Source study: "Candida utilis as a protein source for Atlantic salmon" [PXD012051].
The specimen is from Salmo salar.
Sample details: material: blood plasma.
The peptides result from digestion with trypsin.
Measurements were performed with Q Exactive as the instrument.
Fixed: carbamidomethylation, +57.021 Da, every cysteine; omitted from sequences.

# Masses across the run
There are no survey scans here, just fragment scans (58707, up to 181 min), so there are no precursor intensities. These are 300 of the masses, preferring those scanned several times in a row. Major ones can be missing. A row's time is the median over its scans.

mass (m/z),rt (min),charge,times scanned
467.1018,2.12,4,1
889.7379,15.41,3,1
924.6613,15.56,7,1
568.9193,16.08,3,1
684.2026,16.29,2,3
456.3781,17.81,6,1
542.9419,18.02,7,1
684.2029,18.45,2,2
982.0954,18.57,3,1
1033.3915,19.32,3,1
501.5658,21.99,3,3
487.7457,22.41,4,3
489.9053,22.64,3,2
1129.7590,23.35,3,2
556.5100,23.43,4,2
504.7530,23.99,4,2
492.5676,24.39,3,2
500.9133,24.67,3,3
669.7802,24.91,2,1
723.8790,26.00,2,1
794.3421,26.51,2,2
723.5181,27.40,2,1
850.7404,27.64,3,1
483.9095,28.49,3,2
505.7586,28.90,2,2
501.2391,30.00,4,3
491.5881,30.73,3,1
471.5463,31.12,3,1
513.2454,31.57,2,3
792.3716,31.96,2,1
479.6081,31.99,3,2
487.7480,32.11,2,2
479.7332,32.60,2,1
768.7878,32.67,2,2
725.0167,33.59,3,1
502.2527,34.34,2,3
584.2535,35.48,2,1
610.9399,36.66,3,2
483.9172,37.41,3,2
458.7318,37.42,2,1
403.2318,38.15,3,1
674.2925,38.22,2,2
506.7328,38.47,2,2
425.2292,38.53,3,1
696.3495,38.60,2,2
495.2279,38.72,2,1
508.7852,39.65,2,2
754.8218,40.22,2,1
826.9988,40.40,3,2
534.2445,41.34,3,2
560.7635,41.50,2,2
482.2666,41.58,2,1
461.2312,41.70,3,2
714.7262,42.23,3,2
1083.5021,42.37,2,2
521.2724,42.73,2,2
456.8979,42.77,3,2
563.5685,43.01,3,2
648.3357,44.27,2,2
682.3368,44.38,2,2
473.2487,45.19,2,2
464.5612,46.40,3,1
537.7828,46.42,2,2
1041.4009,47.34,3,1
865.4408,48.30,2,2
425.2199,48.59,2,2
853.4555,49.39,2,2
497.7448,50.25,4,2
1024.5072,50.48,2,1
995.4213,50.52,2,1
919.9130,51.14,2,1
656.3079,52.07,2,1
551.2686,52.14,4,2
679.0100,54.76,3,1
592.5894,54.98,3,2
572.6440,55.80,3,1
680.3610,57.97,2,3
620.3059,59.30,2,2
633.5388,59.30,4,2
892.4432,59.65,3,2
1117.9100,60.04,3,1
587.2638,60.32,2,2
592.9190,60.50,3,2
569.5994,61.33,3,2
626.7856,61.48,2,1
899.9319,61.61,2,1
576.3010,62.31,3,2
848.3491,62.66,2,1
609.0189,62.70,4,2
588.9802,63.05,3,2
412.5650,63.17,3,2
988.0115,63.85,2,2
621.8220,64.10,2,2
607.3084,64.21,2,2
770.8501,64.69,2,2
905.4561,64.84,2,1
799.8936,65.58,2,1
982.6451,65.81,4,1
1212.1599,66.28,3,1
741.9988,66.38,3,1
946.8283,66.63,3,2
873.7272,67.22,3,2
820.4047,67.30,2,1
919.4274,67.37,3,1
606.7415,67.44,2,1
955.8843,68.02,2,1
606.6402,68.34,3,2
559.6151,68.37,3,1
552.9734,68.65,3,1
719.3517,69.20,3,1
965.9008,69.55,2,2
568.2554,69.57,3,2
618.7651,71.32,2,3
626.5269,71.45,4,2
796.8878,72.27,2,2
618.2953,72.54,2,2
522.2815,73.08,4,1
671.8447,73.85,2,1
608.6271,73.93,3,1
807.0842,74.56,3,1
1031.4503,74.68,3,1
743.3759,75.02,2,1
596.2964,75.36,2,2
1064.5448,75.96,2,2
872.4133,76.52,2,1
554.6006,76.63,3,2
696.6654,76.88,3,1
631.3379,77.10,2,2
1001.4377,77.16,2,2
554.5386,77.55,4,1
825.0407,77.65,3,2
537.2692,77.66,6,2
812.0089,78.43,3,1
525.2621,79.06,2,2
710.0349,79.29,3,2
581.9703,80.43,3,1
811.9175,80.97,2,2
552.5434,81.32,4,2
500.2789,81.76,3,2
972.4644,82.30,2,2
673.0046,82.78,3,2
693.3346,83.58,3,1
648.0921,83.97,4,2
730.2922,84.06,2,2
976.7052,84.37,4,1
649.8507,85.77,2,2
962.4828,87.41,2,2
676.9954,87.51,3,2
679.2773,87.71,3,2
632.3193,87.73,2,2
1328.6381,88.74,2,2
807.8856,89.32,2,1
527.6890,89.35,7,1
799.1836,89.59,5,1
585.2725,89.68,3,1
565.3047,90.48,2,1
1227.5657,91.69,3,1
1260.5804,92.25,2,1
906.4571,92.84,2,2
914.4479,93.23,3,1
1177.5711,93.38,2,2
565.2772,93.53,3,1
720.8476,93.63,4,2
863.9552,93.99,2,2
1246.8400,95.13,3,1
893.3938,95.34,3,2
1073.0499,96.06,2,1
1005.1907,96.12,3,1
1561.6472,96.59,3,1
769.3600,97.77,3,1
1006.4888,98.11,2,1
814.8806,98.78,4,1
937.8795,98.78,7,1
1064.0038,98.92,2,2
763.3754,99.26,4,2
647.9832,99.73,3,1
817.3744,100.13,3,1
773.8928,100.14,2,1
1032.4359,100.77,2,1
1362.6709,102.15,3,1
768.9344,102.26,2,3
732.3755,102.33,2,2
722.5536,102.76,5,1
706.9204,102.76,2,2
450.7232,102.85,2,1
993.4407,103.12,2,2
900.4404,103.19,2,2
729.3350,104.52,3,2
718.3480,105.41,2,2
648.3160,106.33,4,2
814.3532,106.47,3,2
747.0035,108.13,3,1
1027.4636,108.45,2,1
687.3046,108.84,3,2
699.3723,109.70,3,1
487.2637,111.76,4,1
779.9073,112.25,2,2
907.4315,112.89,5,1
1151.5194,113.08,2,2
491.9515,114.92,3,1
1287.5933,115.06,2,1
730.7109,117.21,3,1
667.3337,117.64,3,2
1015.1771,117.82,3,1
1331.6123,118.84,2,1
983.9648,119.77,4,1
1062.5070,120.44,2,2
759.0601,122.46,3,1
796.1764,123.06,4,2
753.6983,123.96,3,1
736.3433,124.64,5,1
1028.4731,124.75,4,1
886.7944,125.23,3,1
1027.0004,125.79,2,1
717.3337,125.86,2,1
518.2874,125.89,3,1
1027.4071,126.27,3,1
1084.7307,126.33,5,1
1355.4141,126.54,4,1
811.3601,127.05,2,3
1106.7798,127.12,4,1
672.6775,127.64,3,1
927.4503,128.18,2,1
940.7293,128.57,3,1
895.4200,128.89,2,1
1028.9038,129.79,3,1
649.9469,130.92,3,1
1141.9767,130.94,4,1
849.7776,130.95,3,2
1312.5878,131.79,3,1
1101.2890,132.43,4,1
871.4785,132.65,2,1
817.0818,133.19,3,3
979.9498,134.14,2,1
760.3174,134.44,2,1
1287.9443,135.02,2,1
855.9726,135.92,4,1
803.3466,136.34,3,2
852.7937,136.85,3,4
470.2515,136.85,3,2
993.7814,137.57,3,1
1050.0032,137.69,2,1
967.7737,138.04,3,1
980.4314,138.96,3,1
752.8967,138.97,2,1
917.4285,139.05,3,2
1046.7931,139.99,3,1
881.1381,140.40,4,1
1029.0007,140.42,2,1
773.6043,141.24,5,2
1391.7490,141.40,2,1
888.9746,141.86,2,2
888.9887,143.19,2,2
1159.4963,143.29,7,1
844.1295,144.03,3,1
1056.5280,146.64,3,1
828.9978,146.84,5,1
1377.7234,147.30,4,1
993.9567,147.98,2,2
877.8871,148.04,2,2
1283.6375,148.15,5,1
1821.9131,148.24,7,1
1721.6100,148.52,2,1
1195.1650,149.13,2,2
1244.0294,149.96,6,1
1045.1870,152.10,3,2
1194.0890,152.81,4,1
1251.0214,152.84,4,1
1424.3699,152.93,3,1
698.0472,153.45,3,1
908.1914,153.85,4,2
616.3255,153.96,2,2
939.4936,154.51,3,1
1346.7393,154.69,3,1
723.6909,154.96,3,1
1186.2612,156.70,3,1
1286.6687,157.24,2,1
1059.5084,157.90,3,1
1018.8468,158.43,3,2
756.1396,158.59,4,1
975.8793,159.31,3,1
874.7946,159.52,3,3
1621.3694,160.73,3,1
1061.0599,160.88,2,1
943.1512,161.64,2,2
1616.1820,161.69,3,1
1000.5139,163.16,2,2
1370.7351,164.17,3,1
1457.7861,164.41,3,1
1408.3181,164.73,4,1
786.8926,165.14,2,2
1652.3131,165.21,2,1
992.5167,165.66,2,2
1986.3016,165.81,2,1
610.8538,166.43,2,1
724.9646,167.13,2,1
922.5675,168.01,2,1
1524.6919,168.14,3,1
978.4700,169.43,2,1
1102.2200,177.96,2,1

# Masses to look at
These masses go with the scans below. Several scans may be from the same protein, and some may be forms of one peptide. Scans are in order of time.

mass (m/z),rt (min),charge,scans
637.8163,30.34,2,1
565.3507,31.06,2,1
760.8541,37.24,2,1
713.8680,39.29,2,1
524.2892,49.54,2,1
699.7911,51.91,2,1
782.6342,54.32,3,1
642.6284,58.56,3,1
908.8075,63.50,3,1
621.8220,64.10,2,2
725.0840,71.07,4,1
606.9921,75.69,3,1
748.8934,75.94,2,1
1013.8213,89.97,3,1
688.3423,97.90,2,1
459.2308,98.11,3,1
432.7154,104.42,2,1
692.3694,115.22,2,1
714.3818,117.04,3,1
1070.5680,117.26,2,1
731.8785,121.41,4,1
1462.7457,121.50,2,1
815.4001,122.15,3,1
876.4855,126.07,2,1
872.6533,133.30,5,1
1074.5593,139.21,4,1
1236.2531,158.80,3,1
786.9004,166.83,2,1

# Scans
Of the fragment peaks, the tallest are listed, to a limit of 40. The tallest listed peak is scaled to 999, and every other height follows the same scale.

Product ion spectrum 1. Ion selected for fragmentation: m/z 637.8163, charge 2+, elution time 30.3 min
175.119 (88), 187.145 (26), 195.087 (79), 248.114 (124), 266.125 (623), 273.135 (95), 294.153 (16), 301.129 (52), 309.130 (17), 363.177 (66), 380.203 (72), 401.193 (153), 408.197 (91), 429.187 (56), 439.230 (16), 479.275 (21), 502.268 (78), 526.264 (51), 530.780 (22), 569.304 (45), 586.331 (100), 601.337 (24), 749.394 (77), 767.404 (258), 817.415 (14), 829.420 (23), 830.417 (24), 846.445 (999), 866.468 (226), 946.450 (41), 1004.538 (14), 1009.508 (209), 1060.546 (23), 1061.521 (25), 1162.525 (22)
Annotated peaks: 175.119 = y1+ +R, 586.331 = y5+, 749.394 = y6+ +Y, 846.445 = y7+ +P, 1009.508 = y8+ +Y, 266.125 = b3+ +AGH, 429.187 = b4+ +Y, 569.304 = y5-NH3+, 829.420 = y7-NH3+, 248.114 = b3-H2O+, 401.193 = a4+, 195.087 = internal GH, 273.135 = internal HY-CO, 301.129 = internal HY
Best candidate: AGHYPYPVSQR [99%]
Source protein: C3/C5 convertase (si:ch1073-280e3.1, A0A1S3NRD5)
Further peaks fit a co-eluting peptide: VNGHVQLSTYR, charge 2, m/z 637.34; its peaks: 408.197 = b4+, 439.230 = y3+, 526.264 = y4+, 767.404 = y6+, 866.468 = y7+, 1060.546 = y9+

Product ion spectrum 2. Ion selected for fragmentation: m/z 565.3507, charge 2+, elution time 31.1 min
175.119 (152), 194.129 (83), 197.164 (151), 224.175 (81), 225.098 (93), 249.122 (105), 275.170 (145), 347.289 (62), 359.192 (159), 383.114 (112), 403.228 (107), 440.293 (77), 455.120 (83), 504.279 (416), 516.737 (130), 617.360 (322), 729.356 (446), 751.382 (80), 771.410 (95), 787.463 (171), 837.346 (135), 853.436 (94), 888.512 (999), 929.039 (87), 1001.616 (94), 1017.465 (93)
Annotated peaks: 275.170 = y3+ +GAK, 403.228 = y4+ +Q, 504.279 = y5+ +T, 617.360 = y6+ +I, 787.463 = y8+ +GI, 888.512 = y9+ +T, 224.175 = b2-H2O+
Best candidate: KITGIITQGAK [99%]
Source protein: ferroxidase (f5, A0A1S3NXF1)

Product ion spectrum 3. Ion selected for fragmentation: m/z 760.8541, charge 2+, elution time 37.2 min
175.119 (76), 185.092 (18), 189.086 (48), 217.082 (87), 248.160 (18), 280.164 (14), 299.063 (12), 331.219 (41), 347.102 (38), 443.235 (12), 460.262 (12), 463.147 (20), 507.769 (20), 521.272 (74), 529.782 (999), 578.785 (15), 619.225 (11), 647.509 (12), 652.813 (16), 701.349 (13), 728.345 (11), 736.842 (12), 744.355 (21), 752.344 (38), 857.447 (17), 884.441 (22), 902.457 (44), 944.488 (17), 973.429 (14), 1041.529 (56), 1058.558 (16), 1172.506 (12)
Annotated peaks: 175.119 = y1+ +R, 331.219 = y2+ +R, 460.262 = y3+ +E, 1058.558 = y9+, 529.782 = y9++, 652.813 = y11++ +MD, 217.082 = b2+ +SE, 463.147 = b4+ +MD, 443.235 = y3-NH3+, 744.355 = y6-NH3+, 857.447 = y7-NH3+, 1041.529 = y9-NH3+, 521.272 = y9-NH3++, 578.785 = y10-NH3++, 189.086 = a2+, 752.344 = prec-NH3++, 185.092 = internal PS
Best candidate: SEMDPSITAEERR [90%]
Source protein: Complement C5 isoform X1 (c5, A0A1S3PRG9)

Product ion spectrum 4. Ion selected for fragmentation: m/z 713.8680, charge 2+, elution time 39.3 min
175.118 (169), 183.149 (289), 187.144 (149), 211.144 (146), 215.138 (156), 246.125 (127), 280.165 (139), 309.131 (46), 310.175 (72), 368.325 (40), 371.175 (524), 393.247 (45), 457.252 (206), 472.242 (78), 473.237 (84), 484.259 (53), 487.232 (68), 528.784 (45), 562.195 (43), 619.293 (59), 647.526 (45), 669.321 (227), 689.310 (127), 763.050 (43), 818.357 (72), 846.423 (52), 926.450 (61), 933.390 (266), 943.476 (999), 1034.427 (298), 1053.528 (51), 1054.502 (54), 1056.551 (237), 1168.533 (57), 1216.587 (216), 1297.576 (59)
Annotated peaks: 175.118 = y1+ +R, 457.252 = y4+ +PAN, 846.423 = y7+ +CTK, 943.476 = y8+ +P, 472.242 = y8++, 1056.551 = y9+ +L, 528.784 = y9++, 1216.587 = y10+ +C, 211.144 = b2+ +PI, 371.175 = b3+ +C, 484.259 = b4+ +L, 926.450 = y8-NH3+, 183.149 = a2+, 487.232 = internal PCTK
Best candidate: PICLPCTKPANR [99%]
Source protein: C3/C5 convertase (si:ch1073-280e3.1, A0A1S3NRD5)

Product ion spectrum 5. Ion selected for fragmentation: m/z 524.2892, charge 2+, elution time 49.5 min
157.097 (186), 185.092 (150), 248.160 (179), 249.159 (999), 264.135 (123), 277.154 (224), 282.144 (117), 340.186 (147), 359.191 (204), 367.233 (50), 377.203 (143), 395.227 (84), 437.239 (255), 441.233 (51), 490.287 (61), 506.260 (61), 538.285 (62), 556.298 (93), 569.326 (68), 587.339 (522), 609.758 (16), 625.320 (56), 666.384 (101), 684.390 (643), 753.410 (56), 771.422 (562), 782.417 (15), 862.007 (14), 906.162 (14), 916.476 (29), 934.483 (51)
Annotated peaks: 248.160 = y2+ +TK, 377.203 = y3+ +E, 490.287 = y4+ +I, 587.339 = y5+ +P, 684.390 = y6+ +P, 771.422 = y7+ +S, 934.483 = y8+ +Y, 277.154 = b2+ +LY, 359.191 = y3-H2O+, 569.326 = y5-H2O+, 666.384 = y6-H2O+, 753.410 = y7-H2O+, 916.476 = y8-H2O+, 249.159 = a2+, 157.097 = internal SP-CO, 185.092 = internal SP, 264.135 = internal SPP-H2O, 282.144 = internal SPP, 340.186 = internal PIE, 395.227 = internal SPPI, 437.239 = internal PPIE, 441.233 = internal PIET, 538.285 = internal PPIET
Best candidate: LYSPPIETK [99%]
Source protein: Complement C5 isoform X1 (c5, A0A1S3PRG9)

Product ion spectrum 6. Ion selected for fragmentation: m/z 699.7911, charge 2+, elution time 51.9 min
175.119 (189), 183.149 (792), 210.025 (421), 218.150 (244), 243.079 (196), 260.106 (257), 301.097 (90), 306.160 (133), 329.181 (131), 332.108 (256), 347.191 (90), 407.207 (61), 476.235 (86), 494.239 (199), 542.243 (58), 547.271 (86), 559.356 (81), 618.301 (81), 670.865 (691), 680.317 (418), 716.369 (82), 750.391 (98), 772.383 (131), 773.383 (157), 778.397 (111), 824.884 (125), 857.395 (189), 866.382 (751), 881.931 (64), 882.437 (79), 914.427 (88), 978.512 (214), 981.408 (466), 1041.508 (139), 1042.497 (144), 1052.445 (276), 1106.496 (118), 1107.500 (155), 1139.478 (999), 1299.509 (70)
Annotated peaks: 175.119 = y1+ +R, 306.160 = y2+ +M, 407.207 = y3+ +T, 494.239 = y4+ +S, 680.317 = y5+ +W, 866.382 = y7+ +GE, 981.408 = y8+ +D, 1052.445 = y9+ +A, 1139.478 = y10+ +S, 1299.509 = y11+ +C, 260.106 = b2+ +VC
Best candidate: VCSADGEWSTMR [99%]
Source protein: C3/C5 convertase (si:ch1073-280e3.1, A0A1S3NRD5)

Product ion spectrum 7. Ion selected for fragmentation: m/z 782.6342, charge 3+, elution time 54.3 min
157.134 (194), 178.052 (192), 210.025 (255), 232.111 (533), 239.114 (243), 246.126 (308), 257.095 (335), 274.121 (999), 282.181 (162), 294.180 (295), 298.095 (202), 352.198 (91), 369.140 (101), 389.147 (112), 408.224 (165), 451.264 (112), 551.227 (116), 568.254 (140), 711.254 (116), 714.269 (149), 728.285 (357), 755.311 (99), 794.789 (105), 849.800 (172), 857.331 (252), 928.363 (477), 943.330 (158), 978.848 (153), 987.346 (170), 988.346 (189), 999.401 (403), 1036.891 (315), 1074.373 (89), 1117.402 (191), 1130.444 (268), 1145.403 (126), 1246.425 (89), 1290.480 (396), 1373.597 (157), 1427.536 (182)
Annotated peaks: 294.180 = y2+ +FK, 408.224 = y3+ +N, 568.254 = y4+ +C, 728.285 = y5+ +C, 857.331 = y6+ +E, 928.363 = y7+ +A, 999.401 = y8+ +A, 1130.444 = y9+ +M, 1290.480 = y10+ +C, 1427.536 = y11+ +H, 714.269 = y11++, 1036.891 = y16++, 274.121 = b2+ +LC, 551.227 = y4-NH3+, 711.254 = y5-NH3+, 849.800 = y13-NH3++, 978.848 = y15-NH3++, 246.126 = a2+, 298.095 = internal CH, 389.147 = internal CVE
Best candidate: LCVEEQCHCMAAECCNFK [99%]
Source protein: Complement C5 isoform X1 (c5, A0A1S3PRG9)

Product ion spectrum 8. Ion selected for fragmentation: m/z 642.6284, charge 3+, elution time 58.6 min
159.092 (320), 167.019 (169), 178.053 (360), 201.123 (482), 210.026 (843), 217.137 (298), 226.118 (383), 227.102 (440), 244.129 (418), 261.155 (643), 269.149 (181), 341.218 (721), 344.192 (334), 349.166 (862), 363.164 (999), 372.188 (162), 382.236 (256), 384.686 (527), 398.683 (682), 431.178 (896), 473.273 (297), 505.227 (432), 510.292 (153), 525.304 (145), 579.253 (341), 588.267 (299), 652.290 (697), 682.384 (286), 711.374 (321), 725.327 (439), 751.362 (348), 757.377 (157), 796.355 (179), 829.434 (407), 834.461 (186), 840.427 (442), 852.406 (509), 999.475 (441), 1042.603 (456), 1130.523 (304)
Annotated peaks: 261.155 = y2+ +NK, 505.227 = y4+ +DE, 652.290 = y5+ +F, 751.362 = y6+ +V, 852.406 = y7+ +T, 999.475 = y8+ +F, 1130.523 = y9+ +M, 588.267 = b5+, 725.327 = b6+ +H, 363.164 = b6++, 796.355 = b7+ +A, 398.683 = b7++, 244.129 = y2-NH3+, 372.188 = y3-H2O+, 579.253 = b10-H2O++, 201.123 = internal TV
Best candidate: SDKEQHAMFTVFDENK [99%]
Source protein: ferroxidase (f5, A0A1S3NXF1)

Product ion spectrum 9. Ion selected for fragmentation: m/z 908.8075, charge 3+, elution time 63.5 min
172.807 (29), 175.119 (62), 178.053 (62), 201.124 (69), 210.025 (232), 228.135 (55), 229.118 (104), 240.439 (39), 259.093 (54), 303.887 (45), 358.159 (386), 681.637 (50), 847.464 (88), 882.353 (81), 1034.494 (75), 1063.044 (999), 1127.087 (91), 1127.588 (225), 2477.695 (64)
Annotated peaks: 175.119 = y1+ +R, 1063.044 = y18++, 1127.087 = y19++ +K, 229.118 = b2+ +VE, 358.159 = b3+ +E, 201.124 = a2+, 259.093 = internal EE, 1127.588 = y19++ isotope
Best candidate: VEEIKPSWTARPICLPCTKPANR via the M+1 peak [60%]
Source protein: C3/C5 convertase (si:ch1073-280e3.1, A0A1S3NRD5), if the peptide is right

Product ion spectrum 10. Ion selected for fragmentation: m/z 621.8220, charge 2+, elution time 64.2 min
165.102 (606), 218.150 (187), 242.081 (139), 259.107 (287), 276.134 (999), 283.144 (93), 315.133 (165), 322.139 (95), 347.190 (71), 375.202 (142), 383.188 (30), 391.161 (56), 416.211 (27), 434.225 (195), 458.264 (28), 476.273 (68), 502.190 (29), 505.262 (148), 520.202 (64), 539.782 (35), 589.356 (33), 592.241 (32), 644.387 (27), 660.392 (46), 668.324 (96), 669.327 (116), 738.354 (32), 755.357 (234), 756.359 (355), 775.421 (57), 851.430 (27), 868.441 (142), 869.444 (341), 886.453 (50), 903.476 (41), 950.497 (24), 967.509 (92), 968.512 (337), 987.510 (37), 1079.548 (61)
Annotated peaks: 218.150 = y2+ +AK, 347.190 = y3+ +Q[+0.9840], 434.225 = y4+ +S, 505.262 = y5+ +A, 668.324 = y6+ +Y, 755.357 = y7+ +S, 868.441 = y8+ +I, 967.509 = y9+ +V, 276.134 = b2+ +FQ, 375.202 = b3+ +V, 416.211 = y4-H2O+, 259.107 = b2-NH3+, 322.139 = internal SYA
Best candidate: FQVISYASQ[+0.9840]AK [99%]
Source protein: C3/C5 convertase (si:ch1073-280e3.1, A0A1S3NRD5)

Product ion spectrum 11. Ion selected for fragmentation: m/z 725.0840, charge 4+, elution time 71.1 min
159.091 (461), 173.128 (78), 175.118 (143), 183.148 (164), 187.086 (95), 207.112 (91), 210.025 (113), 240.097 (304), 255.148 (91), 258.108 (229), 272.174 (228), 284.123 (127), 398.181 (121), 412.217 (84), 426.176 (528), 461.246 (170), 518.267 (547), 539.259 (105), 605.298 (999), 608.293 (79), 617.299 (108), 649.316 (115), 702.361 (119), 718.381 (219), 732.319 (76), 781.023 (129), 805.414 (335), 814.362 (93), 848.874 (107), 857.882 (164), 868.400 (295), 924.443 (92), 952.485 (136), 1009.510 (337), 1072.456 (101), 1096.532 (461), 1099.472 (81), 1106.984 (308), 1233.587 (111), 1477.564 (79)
Annotated peaks: 175.118 = y1+ +R, 461.246 = y4+ +SAQ, 518.267 = y5+ +G, 605.298 = y6+ +S, 718.381 = y7+ +L, 805.414 = y8+ +S, 952.485 = y9+ +F, 1009.510 = y10+ +G, 1096.532 = y11+ +S, 1233.587 = y12+ +H, 617.299 = y12++, 814.362 = y15++ +FSC, 857.882 = y16++ +S, 1106.984 = y21++, 781.023 = y22+++ +K, 258.108 = b2+ +EQ, 608.293 = y12-H2O++, 732.319 = y14-NH3++, 848.874 = y16-H2O++, 240.097 = b2-H2O+, 426.176 = b3-H2O+, 539.259 = b4-H2O+, 284.123 = internal PGE, 412.217 = internal KPGE, 159.091 = imm(W)
Best candidate: EQWLKPGESQSFSCHSGFSLSGSAQR [99%]
Source protein: C3/C5 convertase (si:ch1073-280e3.1, A0A1S3NRD5)

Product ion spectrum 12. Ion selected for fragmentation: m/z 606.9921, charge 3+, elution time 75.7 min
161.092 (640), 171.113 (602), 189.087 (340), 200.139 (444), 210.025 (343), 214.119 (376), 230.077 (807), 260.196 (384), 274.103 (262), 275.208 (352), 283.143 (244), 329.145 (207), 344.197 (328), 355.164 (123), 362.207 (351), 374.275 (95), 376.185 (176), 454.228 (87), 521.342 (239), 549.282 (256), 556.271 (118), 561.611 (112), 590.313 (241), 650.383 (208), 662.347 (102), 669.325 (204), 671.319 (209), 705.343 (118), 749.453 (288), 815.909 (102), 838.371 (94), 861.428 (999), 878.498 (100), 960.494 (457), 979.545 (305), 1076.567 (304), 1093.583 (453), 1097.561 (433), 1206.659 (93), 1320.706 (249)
Annotated peaks: 275.208 = y2+ +KK, 374.275 = y3+ +V, 521.342 = y4+ +F, 650.383 = y5+ +E, 749.453 = y6+ +V, 878.498 = y7+ +E, 979.545 = y8+ +T, 1093.583 = y9+ +N, 1206.659 = y10+ +I, 1320.706 = y11+ +N, 171.113 = b2+ +GL, 1076.567 = y9-NH3+, 329.145 = internal DNV, 376.185 = internal VEF
Best candidate: GLDNVNINTEVEFVKK [99%]
Source protein: Complement C5 isoform X1 (c5, A0A1S3PRG9)

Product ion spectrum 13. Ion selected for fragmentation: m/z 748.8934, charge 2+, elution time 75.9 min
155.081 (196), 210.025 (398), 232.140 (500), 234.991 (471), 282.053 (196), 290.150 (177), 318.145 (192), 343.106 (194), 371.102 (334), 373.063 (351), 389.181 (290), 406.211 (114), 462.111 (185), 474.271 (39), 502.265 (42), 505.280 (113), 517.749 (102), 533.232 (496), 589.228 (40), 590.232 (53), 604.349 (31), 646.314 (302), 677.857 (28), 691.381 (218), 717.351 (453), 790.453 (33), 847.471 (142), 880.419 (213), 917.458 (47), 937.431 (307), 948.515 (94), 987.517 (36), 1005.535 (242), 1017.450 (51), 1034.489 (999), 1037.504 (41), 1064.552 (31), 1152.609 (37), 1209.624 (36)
Annotated peaks: 406.211 = y3+ +QMK, 505.280 = y4+ +V, 604.349 = y5+ +V, 691.381 = y6+ +S, 790.453 = y7+ +V, 847.471 = y8+ +G, 948.515 = y9+ +T, 1005.535 = y10+ +G, 1152.609 = y11+ +F, 1209.624 = y12+ +G, 389.181 = y3-NH3+
Best candidate: VSTGFGTGVSVVQMK [99%]
Source protein: Complement C5 isoform X1 (c5, A0A1S3PRG9)

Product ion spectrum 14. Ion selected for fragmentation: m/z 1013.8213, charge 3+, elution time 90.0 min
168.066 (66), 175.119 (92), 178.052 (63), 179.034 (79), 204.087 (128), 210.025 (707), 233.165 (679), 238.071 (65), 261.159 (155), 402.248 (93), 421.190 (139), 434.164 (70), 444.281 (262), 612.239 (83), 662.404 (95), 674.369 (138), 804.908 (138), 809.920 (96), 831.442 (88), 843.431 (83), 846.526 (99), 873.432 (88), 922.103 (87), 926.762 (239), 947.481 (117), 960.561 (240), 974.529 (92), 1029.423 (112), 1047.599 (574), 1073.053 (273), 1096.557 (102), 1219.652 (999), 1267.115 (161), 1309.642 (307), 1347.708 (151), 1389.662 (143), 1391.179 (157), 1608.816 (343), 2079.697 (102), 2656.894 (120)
Annotated peaks: 175.119 = y1+ +R, 402.248 = y3+ +LN, 662.404 = y5+ +FL, 846.526 = y7+ +AL, 960.561 = y9+ +GG, 1047.599 = y10+ +S, 1219.652 = y12+ +GD, 674.369 = y13++ +K, 1608.816 = y15+ +TC, 804.908 = y15++, 947.481 = y18++ +DAV, 1309.642 = y26++, 873.432 = y26+++, 1389.662 = y27++ +C, 261.159 = b2+ +FL, 421.190 = b3+ +C, 233.165 = a2+
Best candidate: FLCSGGSADHIDAVTCKGDSGGALFLLNR via the M+1 peak [90%]
Source protein: C3/C5 convertase (si:ch1073-280e3.1, A0A1S3NRD5)

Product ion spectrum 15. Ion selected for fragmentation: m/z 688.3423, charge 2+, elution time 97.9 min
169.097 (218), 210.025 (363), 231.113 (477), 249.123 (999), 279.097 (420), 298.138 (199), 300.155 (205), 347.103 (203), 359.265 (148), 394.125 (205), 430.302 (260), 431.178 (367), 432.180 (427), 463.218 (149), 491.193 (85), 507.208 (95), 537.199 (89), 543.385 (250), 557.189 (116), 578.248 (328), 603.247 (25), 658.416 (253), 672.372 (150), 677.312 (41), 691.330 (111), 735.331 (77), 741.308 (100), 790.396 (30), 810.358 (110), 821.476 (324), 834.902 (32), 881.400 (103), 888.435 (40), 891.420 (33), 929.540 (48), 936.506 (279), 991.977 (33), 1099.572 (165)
Annotated peaks: 359.265 = y3+ +LVK, 430.302 = y4+ +A, 543.385 = y5+ +I, 658.416 = y6+ +D, 821.476 = y7+ +Y, 936.506 = y8+ +D, 1099.572 = y9+ +Y, 537.199 = b4-H2O+, 249.123 = a2+, 300.155 = internal DIA, 394.125 = internal DYD, 463.218 = internal YDIA, 507.208 = internal DYDI, 557.189 = internal YDYD
Best candidate: EFYDYDIALVK [99%]
Source protein: C3/C5 convertase (si:ch1073-280e3.1, A0A1S3NRD5)

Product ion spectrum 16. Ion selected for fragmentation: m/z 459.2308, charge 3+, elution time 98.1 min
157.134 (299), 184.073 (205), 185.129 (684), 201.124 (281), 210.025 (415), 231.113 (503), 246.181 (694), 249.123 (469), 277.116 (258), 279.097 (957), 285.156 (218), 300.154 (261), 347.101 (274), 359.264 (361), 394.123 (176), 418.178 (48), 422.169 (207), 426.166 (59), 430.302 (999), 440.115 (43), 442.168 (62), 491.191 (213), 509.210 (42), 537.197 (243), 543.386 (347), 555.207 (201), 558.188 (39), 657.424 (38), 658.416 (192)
Same neutral mass as scan 15, at another charge and at about the same time. The peaks in common include that scan's y3+, y4+, y5+ and y6+.
Annotated peaks: 246.181 = y2+ +VK, 359.264 = y3+ +L, 430.302 = y4+ +A, 543.386 = y5+ +I, 658.416 = y6+ +D, 277.116 = b2+ +EF, 555.207 = b4+ +YD, 422.169 = b3-H2O+, 537.197 = b4-H2O+, 249.123 = a2+, 157.134 = internal IA-CO, 185.129 = internal IA, 279.097 = internal YD, 300.154 = internal DIA, 394.123 = internal DYD, 426.166 = internal FYD
Best candidate: EFYDYDIALVK [99%]
Source protein: C3/C5 convertase (si:ch1073-280e3.1, A0A1S3NRD5)

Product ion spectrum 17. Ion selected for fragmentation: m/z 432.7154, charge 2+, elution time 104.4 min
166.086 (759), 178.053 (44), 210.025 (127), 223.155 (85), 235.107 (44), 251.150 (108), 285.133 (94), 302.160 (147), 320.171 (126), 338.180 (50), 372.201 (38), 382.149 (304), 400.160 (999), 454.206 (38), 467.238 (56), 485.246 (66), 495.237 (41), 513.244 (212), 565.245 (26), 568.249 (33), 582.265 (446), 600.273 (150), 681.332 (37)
Annotated peaks: 166.086 = y1+ +F, 400.160 = b3+ +DFH, 513.244 = b4+ +I, 600.273 = b5+ +S, 382.149 = b3-H2O+, 495.237 = b4-H2O+, 582.265 = b5-H2O+, 681.332 = b6-H2O+, 235.107 = a2+, 223.155 = internal HI-CO, 251.150 = internal HI, 285.133 = internal FH, 320.171 = internal HIS-H2O, 338.180 = internal HIS
Best candidate: DFHISVF [95%]
Source protein: C3/C5 convertase (si:ch1073-280e3.1, A0A1S3NRD5)

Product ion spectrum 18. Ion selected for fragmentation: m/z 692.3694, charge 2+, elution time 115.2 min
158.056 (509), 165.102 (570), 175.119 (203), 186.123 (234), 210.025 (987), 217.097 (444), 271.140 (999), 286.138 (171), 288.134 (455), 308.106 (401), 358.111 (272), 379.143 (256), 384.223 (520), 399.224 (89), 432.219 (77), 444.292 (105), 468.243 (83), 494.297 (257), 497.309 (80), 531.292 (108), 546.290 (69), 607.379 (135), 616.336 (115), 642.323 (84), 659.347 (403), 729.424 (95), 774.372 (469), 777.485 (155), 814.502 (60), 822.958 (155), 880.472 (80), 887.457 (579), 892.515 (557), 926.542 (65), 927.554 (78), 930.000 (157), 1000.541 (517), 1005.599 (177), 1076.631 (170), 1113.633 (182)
Annotated peaks: 494.297 = y4+, 607.379 = y5+ +I, 777.485 = y7+ +GI, 892.515 = y8+ +N[+0.9840], 1005.599 = y9+ +I, 1076.631 = y10+ +A, 308.106 = b2+ +FC, 379.143 = b3+ +A
Best candidate: FCAIN[+0.9840]GIIFSLK [99%]
Source protein: ferroxidase (f5, A0A1S3NXF1)

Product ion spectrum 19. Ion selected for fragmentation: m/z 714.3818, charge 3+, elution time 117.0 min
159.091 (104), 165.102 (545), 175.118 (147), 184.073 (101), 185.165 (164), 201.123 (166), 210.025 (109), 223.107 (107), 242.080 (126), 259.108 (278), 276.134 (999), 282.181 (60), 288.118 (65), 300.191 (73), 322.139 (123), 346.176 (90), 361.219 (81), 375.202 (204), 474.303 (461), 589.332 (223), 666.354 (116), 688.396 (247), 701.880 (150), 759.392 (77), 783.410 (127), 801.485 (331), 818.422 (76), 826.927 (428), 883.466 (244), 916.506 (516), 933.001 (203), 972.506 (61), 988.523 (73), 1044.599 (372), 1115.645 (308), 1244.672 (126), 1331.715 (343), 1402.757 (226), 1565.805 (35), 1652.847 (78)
Annotated peaks: 175.118 = y1+ +R, 361.219 = y3+ +VS, 474.303 = y4+ +I, 589.332 = y5+ +D, 688.396 = y6+ +V, 801.485 = y7+ +I, 916.506 = y8+ +D, 1044.599 = y9+ +K, 1115.645 = y10+ +A, 1244.672 = y11+ +Q[+0.9840], 1331.715 = y12+ +S, 666.354 = y12++, 1402.757 = y13+ +A, 701.880 = y13++, 1565.805 = y14+ +Y, 783.410 = y14++, 1652.847 = y15+ +S, 826.927 = y15++, 883.466 = y16++ +I, 933.001 = y17++ +V, 276.134 = b2+ +FQ, 375.202 = b3+ +V, 818.422 = y15-NH3++, 988.523 = y18-NH3++, 259.108 = b2-NH3+, 201.123 = internal IS, 282.181 = internal VIS-H2O, 288.118 = internal ASQ[+0.9840], 300.191 = internal VIS, 322.139 = internal SYA
Best candidate: FQVISYASQ[+0.9840]AKDIVDIVSR via the M+1 peak [90%]
Source protein: C3/C5 convertase (si:ch1073-280e3.1, A0A1S3NRD5)

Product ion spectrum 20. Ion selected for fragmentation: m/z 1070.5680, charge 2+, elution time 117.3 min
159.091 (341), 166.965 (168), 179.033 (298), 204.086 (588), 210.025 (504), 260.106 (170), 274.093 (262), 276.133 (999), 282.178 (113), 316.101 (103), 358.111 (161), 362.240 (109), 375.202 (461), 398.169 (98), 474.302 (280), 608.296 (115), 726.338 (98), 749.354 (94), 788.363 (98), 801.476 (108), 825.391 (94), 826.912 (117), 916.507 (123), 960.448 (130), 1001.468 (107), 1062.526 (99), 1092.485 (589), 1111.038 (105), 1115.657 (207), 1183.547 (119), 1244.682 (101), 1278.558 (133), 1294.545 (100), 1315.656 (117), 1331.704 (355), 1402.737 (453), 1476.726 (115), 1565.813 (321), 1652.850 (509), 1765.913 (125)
Compared with scan 10, the neutral mass is about 897.49 Da heavier. Recurring here: scan 10's b2+ and b3+. Moved by the same mass: that scan's y2+ to 1115.657 (y10+ here), y3+ to 1244.682 (y11+ here), y4+ to 1331.704 (y12+ here), y5+ to 1402.737 (y13+ here), y6+ to 1565.813 (y14+ here).
Annotated peaks: 474.302 = y4+, 801.476 = y7+ +IVD, 916.507 = y8+ +D, 1115.657 = y10+ +AK, 1244.682 = y11+ +Q[+0.9840], 1331.704 = y12+ +S, 1402.737 = y13+ +A, 1565.813 = y14+ +Y, 1652.850 = y15+ +S, 826.912 = y15++, 1765.913 = y16+ +I, 276.133 = b2+ +FQ, 375.202 = b3+ +V, 825.391 = b15-NH3++
Best candidate: FQVISYASQ[+0.9840]AKDIVDIVSR [99%]
Source protein: C3/C5 convertase (si:ch1073-280e3.1, A0A1S3NRD5)

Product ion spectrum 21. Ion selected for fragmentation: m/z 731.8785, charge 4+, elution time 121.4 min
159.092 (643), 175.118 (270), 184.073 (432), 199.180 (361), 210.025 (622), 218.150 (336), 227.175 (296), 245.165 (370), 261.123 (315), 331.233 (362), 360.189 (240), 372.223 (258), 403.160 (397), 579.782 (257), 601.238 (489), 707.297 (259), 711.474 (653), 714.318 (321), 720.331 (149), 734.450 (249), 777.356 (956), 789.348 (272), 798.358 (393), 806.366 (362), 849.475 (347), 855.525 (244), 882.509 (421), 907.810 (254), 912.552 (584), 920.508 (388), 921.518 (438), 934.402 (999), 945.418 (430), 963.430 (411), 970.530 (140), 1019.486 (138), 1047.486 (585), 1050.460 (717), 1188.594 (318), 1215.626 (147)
Annotated peaks: 218.150 = y2+ +AK, 331.233 = y3+ +L, 711.474 = y7+, 855.525 = y9+ +GS, 912.552 = y10+ +G, 707.297 = b6+, 806.366 = b7+ +V
Best candidate: FSETQNVILIETDGYSNTGGSPLAVLAK [90%]
Source protein: C3/C5 convertase (si:ch1073-280e3.1, A0A1S3NRD5)

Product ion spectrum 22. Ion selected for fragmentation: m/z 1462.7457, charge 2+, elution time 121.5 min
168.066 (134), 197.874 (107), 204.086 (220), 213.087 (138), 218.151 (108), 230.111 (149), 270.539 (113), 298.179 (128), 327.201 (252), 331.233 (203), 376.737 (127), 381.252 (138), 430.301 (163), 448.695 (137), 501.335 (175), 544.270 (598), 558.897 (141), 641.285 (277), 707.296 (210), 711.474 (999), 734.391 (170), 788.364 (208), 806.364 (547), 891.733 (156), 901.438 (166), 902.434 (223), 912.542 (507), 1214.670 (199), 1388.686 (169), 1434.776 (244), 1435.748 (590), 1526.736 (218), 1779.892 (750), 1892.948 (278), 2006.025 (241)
The same neutral mass as scan 21, at another charge and at about the same time. Recurring here: scan 21's b6+, b7+, y2+, y3+, y7+ and y10+.
Annotated peaks: 218.151 = y2+ +AK, 331.233 = y3+ +L, 430.301 = y4+ +V, 501.335 = y5+ +A, 711.474 = y7+ +PL, 912.542 = y10+ +GGS, 1214.670 = y13+ +SNT, 1892.948 = y19+, 2006.025 = y20+ +L, 707.296 = b6+, 806.364 = b7+ +V, 788.364 = b7-H2O+, 901.438 = b8-H2O+, 230.111 = internal TQ, 327.201 = internal NVI
Best candidate: FSETQNVILIETDGYSNTGGSPLAVLAK [90%]
Source protein: C3/C5 convertase (si:ch1073-280e3.1, A0A1S3NRD5)

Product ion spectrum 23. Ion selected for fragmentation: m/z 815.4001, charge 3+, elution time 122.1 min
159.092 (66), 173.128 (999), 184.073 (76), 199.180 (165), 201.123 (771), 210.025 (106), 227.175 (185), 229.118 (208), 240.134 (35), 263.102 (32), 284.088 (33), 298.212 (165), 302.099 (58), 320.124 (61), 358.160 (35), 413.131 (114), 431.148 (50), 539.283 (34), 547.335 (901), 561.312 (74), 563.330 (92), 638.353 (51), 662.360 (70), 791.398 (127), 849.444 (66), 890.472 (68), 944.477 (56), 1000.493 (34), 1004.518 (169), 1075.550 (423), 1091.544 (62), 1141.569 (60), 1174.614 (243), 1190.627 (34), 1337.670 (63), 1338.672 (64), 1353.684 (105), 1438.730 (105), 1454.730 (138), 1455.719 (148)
Annotated peaks: none
Best candidate: unknown

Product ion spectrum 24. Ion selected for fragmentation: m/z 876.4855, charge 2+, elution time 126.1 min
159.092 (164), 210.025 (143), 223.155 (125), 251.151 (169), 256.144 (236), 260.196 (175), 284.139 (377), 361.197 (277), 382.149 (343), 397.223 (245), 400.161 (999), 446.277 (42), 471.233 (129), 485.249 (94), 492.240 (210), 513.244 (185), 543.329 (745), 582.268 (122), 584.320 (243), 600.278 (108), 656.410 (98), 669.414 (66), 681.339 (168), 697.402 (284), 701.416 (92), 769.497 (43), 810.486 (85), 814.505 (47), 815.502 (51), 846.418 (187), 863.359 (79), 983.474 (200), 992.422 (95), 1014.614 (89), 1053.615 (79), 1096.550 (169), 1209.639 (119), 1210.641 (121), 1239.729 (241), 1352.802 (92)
Relative to scan 17, the neutral mass is about 887.54 Da heavier. Recurring here: that scan's b3+, b4+ and b5+. Moved by the same mass: that scan's y1+ to 1053.615 (y8+ here).
Annotated peaks: 260.196 = y2+ +LK, 446.277 = y3+ +W, 543.329 = y4+ +P, 656.410 = y5+ +L, 769.497 = y6+ +L, 1053.615 = y8+ +FH, 1239.729 = y10+ +SV, 1352.802 = y11+ +I, 400.161 = b3+ +DFH, 513.244 = b4+ +I, 600.278 = b5+ +S, 846.418 = b7+ +VF, 983.474 = b8+ +H, 492.240 = b8++, 1096.550 = b9+ +L, 1209.639 = b10+ +L, 382.149 = b3-H2O+, 582.268 = b5-H2O+, 681.339 = b6-H2O+, 485.249 = a4+, 223.155 = internal HI-CO, 251.151 = internal HI, 256.144 = internal PW-CO, 284.139 = internal PW, 397.223 = internal LPW, 471.233 = internal SVFH, 159.092 = imm(W), 1210.641 = b10+ isotope
Best candidate: DFHISVFHLLPWLK [99%]
Source protein: C3/C5 convertase (si:ch1073-280e3.1, A0A1S3NRD5)

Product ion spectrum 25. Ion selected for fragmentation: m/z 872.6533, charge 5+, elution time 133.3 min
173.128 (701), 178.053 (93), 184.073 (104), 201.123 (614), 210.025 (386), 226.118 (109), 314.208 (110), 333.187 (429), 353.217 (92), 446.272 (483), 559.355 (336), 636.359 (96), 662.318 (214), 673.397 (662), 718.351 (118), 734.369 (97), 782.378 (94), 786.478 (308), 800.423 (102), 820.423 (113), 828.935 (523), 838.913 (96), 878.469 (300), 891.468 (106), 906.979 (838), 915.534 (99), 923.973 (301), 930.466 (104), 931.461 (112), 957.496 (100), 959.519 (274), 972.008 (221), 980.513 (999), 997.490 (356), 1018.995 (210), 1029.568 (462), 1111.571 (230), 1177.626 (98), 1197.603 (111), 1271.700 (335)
Annotated peaks: 333.187 = y3+ +ASR, 446.272 = y4+ +I, 559.355 = y5+ +L, 673.397 = y6+ +N, 786.478 = y7+ +L, 915.534 = y8+ +E, 1029.568 = y9+ +N, 1271.700 = y11+ +NK, 636.359 = y11++, 800.423 = y14++ +DNV, 828.935 = y15++ +G, 878.469 = y16++ +V, 906.979 = y17++ +G, 980.513 = y18++ +F, 1111.571 = y20++ +YV, 201.123 = b2+ +SL, 314.208 = b3+ +L, 1018.995 = b19++, 820.423 = y15-NH3++, 972.008 = y18-NH3++, 353.217 = b4-H2O+, 173.128 = a2+
Best candidate: SLLGYSTSALDQTDDKLLDVYVFGVGDNVNKNELNLIASR via the M+2 peak [90%]
Source protein: C3/C5 convertase (si:ch1073-280e3.1, A0A1S3NRD5)

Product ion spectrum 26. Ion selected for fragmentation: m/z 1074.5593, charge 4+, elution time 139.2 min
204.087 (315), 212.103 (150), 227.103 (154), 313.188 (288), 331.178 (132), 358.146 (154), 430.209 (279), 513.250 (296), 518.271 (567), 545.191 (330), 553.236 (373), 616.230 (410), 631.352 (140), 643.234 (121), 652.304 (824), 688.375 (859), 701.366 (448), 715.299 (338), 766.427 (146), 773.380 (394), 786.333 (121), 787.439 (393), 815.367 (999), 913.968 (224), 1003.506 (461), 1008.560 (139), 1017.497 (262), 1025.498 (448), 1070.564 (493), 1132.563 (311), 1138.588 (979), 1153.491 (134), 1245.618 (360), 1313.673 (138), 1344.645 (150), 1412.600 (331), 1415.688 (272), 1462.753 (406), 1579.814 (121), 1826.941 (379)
Annotated peaks: 518.271 = y4+, 631.352 = y5+ +L, 688.375 = y6+ +G, 787.439 = y7+ +V, 1003.506 = y9+ +SE, 1132.563 = y10+ +E, 1826.941 = y16+, 913.968 = y16++, 553.236 = b5+, 652.304 = b6+ +V, 815.367 = b7+ +Y, 1025.498 = b9+ +PL, 513.250 = b9++, 1138.588 = b10+ +L, 212.103 = internal PGG, 313.188 = internal PSK, 430.209 = internal PGGFA
Best candidate: DHTQAVYPLLPGGFATLEMLPSKPGLWQLESEVGLSQQR via the M+2 peak [90%]
Source protein: ferroxidase (f5, A0A1S3NXF1)

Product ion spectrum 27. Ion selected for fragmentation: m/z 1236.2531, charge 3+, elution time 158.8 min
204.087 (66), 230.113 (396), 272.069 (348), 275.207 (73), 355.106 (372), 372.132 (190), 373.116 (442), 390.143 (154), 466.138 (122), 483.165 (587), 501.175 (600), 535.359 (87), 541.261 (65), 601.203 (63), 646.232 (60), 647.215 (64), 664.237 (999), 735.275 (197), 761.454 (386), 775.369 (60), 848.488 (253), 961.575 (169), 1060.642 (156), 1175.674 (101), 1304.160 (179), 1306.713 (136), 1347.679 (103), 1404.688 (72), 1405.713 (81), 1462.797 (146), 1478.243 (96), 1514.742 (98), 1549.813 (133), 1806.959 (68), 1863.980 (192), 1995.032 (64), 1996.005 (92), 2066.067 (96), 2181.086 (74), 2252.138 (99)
Annotated peaks: 275.207 = y2+ +KK, 535.359 = y4+ +FI, 761.454 = y6+ +PE, 848.488 = y7+ +S, 961.575 = y8+ +L, 1060.642 = y9+ +V, 1175.674 = y10+ +D, 1306.713 = y11+ +M, 1462.797 = y13+ +GV, 1549.813 = y14+ +S, 1806.959 = y17+ +GSL, 1863.980 = y18+ +G, 1995.032 = y19+ +M, 2066.067 = y20+ +A, 2181.086 = y21+ +D, 2252.138 = y22+ +A, 1404.688 = y28++, 1478.243 = y29++ +F, 390.143 = b3+ +CQT, 272.069 = b2-NH3+, 372.132 = b3-H2O+, 373.116 = b3-NH3+, 501.175 = b4-NH3+, 664.237 = b5-NH3+, 735.275 = b6-NH3+, 230.113 = internal QT, 541.261 = internal PSAVAD
Best candidate: CQTQYAFDSPSAVADAMGGSLSGVMDVLSPEFIKK [98%]
Source protein: C3/C5 convertase (si:ch1073-280e3.1, A0A1S3NRD5)

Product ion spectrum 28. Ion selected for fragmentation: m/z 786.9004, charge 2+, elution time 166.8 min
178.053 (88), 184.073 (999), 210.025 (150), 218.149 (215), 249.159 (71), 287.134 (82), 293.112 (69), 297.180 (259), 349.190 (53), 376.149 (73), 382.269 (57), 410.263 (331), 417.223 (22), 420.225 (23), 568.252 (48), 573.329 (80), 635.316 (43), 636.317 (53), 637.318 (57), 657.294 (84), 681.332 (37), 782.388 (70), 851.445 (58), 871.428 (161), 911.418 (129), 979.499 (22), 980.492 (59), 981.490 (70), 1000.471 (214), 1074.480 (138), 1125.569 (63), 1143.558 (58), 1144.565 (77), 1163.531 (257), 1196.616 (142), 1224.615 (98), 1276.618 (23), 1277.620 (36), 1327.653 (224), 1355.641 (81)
Annotated peaks: none
Best candidate: unknown

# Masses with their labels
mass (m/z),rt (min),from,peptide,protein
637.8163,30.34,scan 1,AGHYPYPVSQR,C3/C5 convertase (A0A1S3NRD5)
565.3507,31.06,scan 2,KITGIITQGAK,ferroxidase (A0A1S3NXF1)
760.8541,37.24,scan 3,SEMDPSITAEERR,Complement C5 isoform X1 (A0A1S3PRG9)
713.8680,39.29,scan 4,PICLPCTKPANR,C3/C5 convertase (A0A1S3NRD5)
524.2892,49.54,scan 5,LYSPPIETK,Complement C5 isoform X1 (A0A1S3PRG9)
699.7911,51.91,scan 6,VCSADGEWSTMR,C3/C5 convertase (A0A1S3NRD5)
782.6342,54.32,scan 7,LCVEEQCHCMAAECCNFK,Complement C5 isoform X1 (A0A1S3PRG9)
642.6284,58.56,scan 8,SDKEQHAMFTVFDENK,ferroxidase (A0A1S3NXF1)
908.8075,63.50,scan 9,VEEIKPSWTARPICLPCTKPANR via the M+1 peak (uncertain),"C3/C5 convertase (A0A1S3NRD5), if the peptide is right"
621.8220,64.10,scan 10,FQVISYASQ[+0.9840]AK,C3/C5 convertase (A0A1S3NRD5)
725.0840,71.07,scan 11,EQWLKPGESQSFSCHSGFSLSGSAQR,C3/C5 convertase (A0A1S3NRD5)
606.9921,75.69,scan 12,GLDNVNINTEVEFVKK,Complement C5 isoform X1 (A0A1S3PRG9)
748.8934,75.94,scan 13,VSTGFGTGVSVVQMK,Complement C5 isoform X1 (A0A1S3PRG9)
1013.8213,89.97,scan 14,FLCSGGSADHIDAVTCKGDSGGALFLLNR via the M+1 peak,C3/C5 convertase (A0A1S3NRD5)
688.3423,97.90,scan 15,EFYDYDIALVK,C3/C5 convertase (A0A1S3NRD5)
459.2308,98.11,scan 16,EFYDYDIALVK,C3/C5 convertase (A0A1S3NRD5)
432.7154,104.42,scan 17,DFHISVF,C3/C5 convertase (A0A1S3NRD5)
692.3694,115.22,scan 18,FCAIN[+0.9840]GIIFSLK,ferroxidase (A0A1S3NXF1)
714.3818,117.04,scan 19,FQVISYASQ[+0.9840]AKDIVDIVSR via the M+1 peak,C3/C5 convertase (A0A1S3NRD5)
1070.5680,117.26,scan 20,FQVISYASQ[+0.9840]AKDIVDIVSR,C3/C5 convertase (A0A1S3NRD5)
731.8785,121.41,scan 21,FSETQNVILIETDGYSNTGGSPLAVLAK,C3/C5 convertase (A0A1S3NRD5)
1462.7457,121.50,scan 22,FSETQNVILIETDGYSNTGGSPLAVLAK,C3/C5 convertase (A0A1S3NRD5)
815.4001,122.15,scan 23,unassigned,-
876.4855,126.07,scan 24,DFHISVFHLLPWLK,C3/C5 convertase (A0A1S3NRD5)
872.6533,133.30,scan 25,SLLGYSTSALDQTDDKLLDVYVFGVGDNVNKNELNLIASR via the M+2 peak,C3/C5 convertase (A0A1S3NRD5)
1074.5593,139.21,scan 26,DHTQAVYPLLPGGFATLEMLPSKPGLWQLESEVGLSQQR via the M+2 peak,ferroxidase (A0A1S3NXF1)
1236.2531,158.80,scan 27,CQTQYAFDSPSAVADAMGGSLSGVMDVLSPEFIKK,C3/C5 convertase (A0A1S3NRD5)
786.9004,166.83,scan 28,unassigned,-

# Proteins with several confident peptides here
- Scans 1, 4, 6, 10, 11, 14, 15, 16, 17, 19, 20, 21, 22, 24, 25 and 27: 13 peptides of C3/C5 convertase (si:ch1073-280e3.1, A0A1S3NRD5). These scans cover residues 88-110, 142-167, 242-276, 333-351, 405-432, 435-474, 611-621, 633-644, 721-749 and 781-794 of its 808 residues. Scan 9 may belong here too.
- Scans 2, 8, 18 and 26: 4 peptides of ferroxidase (f5, A0A1S3NXF1). These scans cover residues 583-598, 1631-1642, 1682-1720 and 1952-1962 of its 2044 residues.
- Scans 3, 5, 7, 12 and 13: 5 peptides of Complement C5 isoform X1 (c5, A0A1S3PRG9). These scans cover residues 1364-1378, 1522-1530, 1534-1564 and 1603-1618 of its 1692 residues.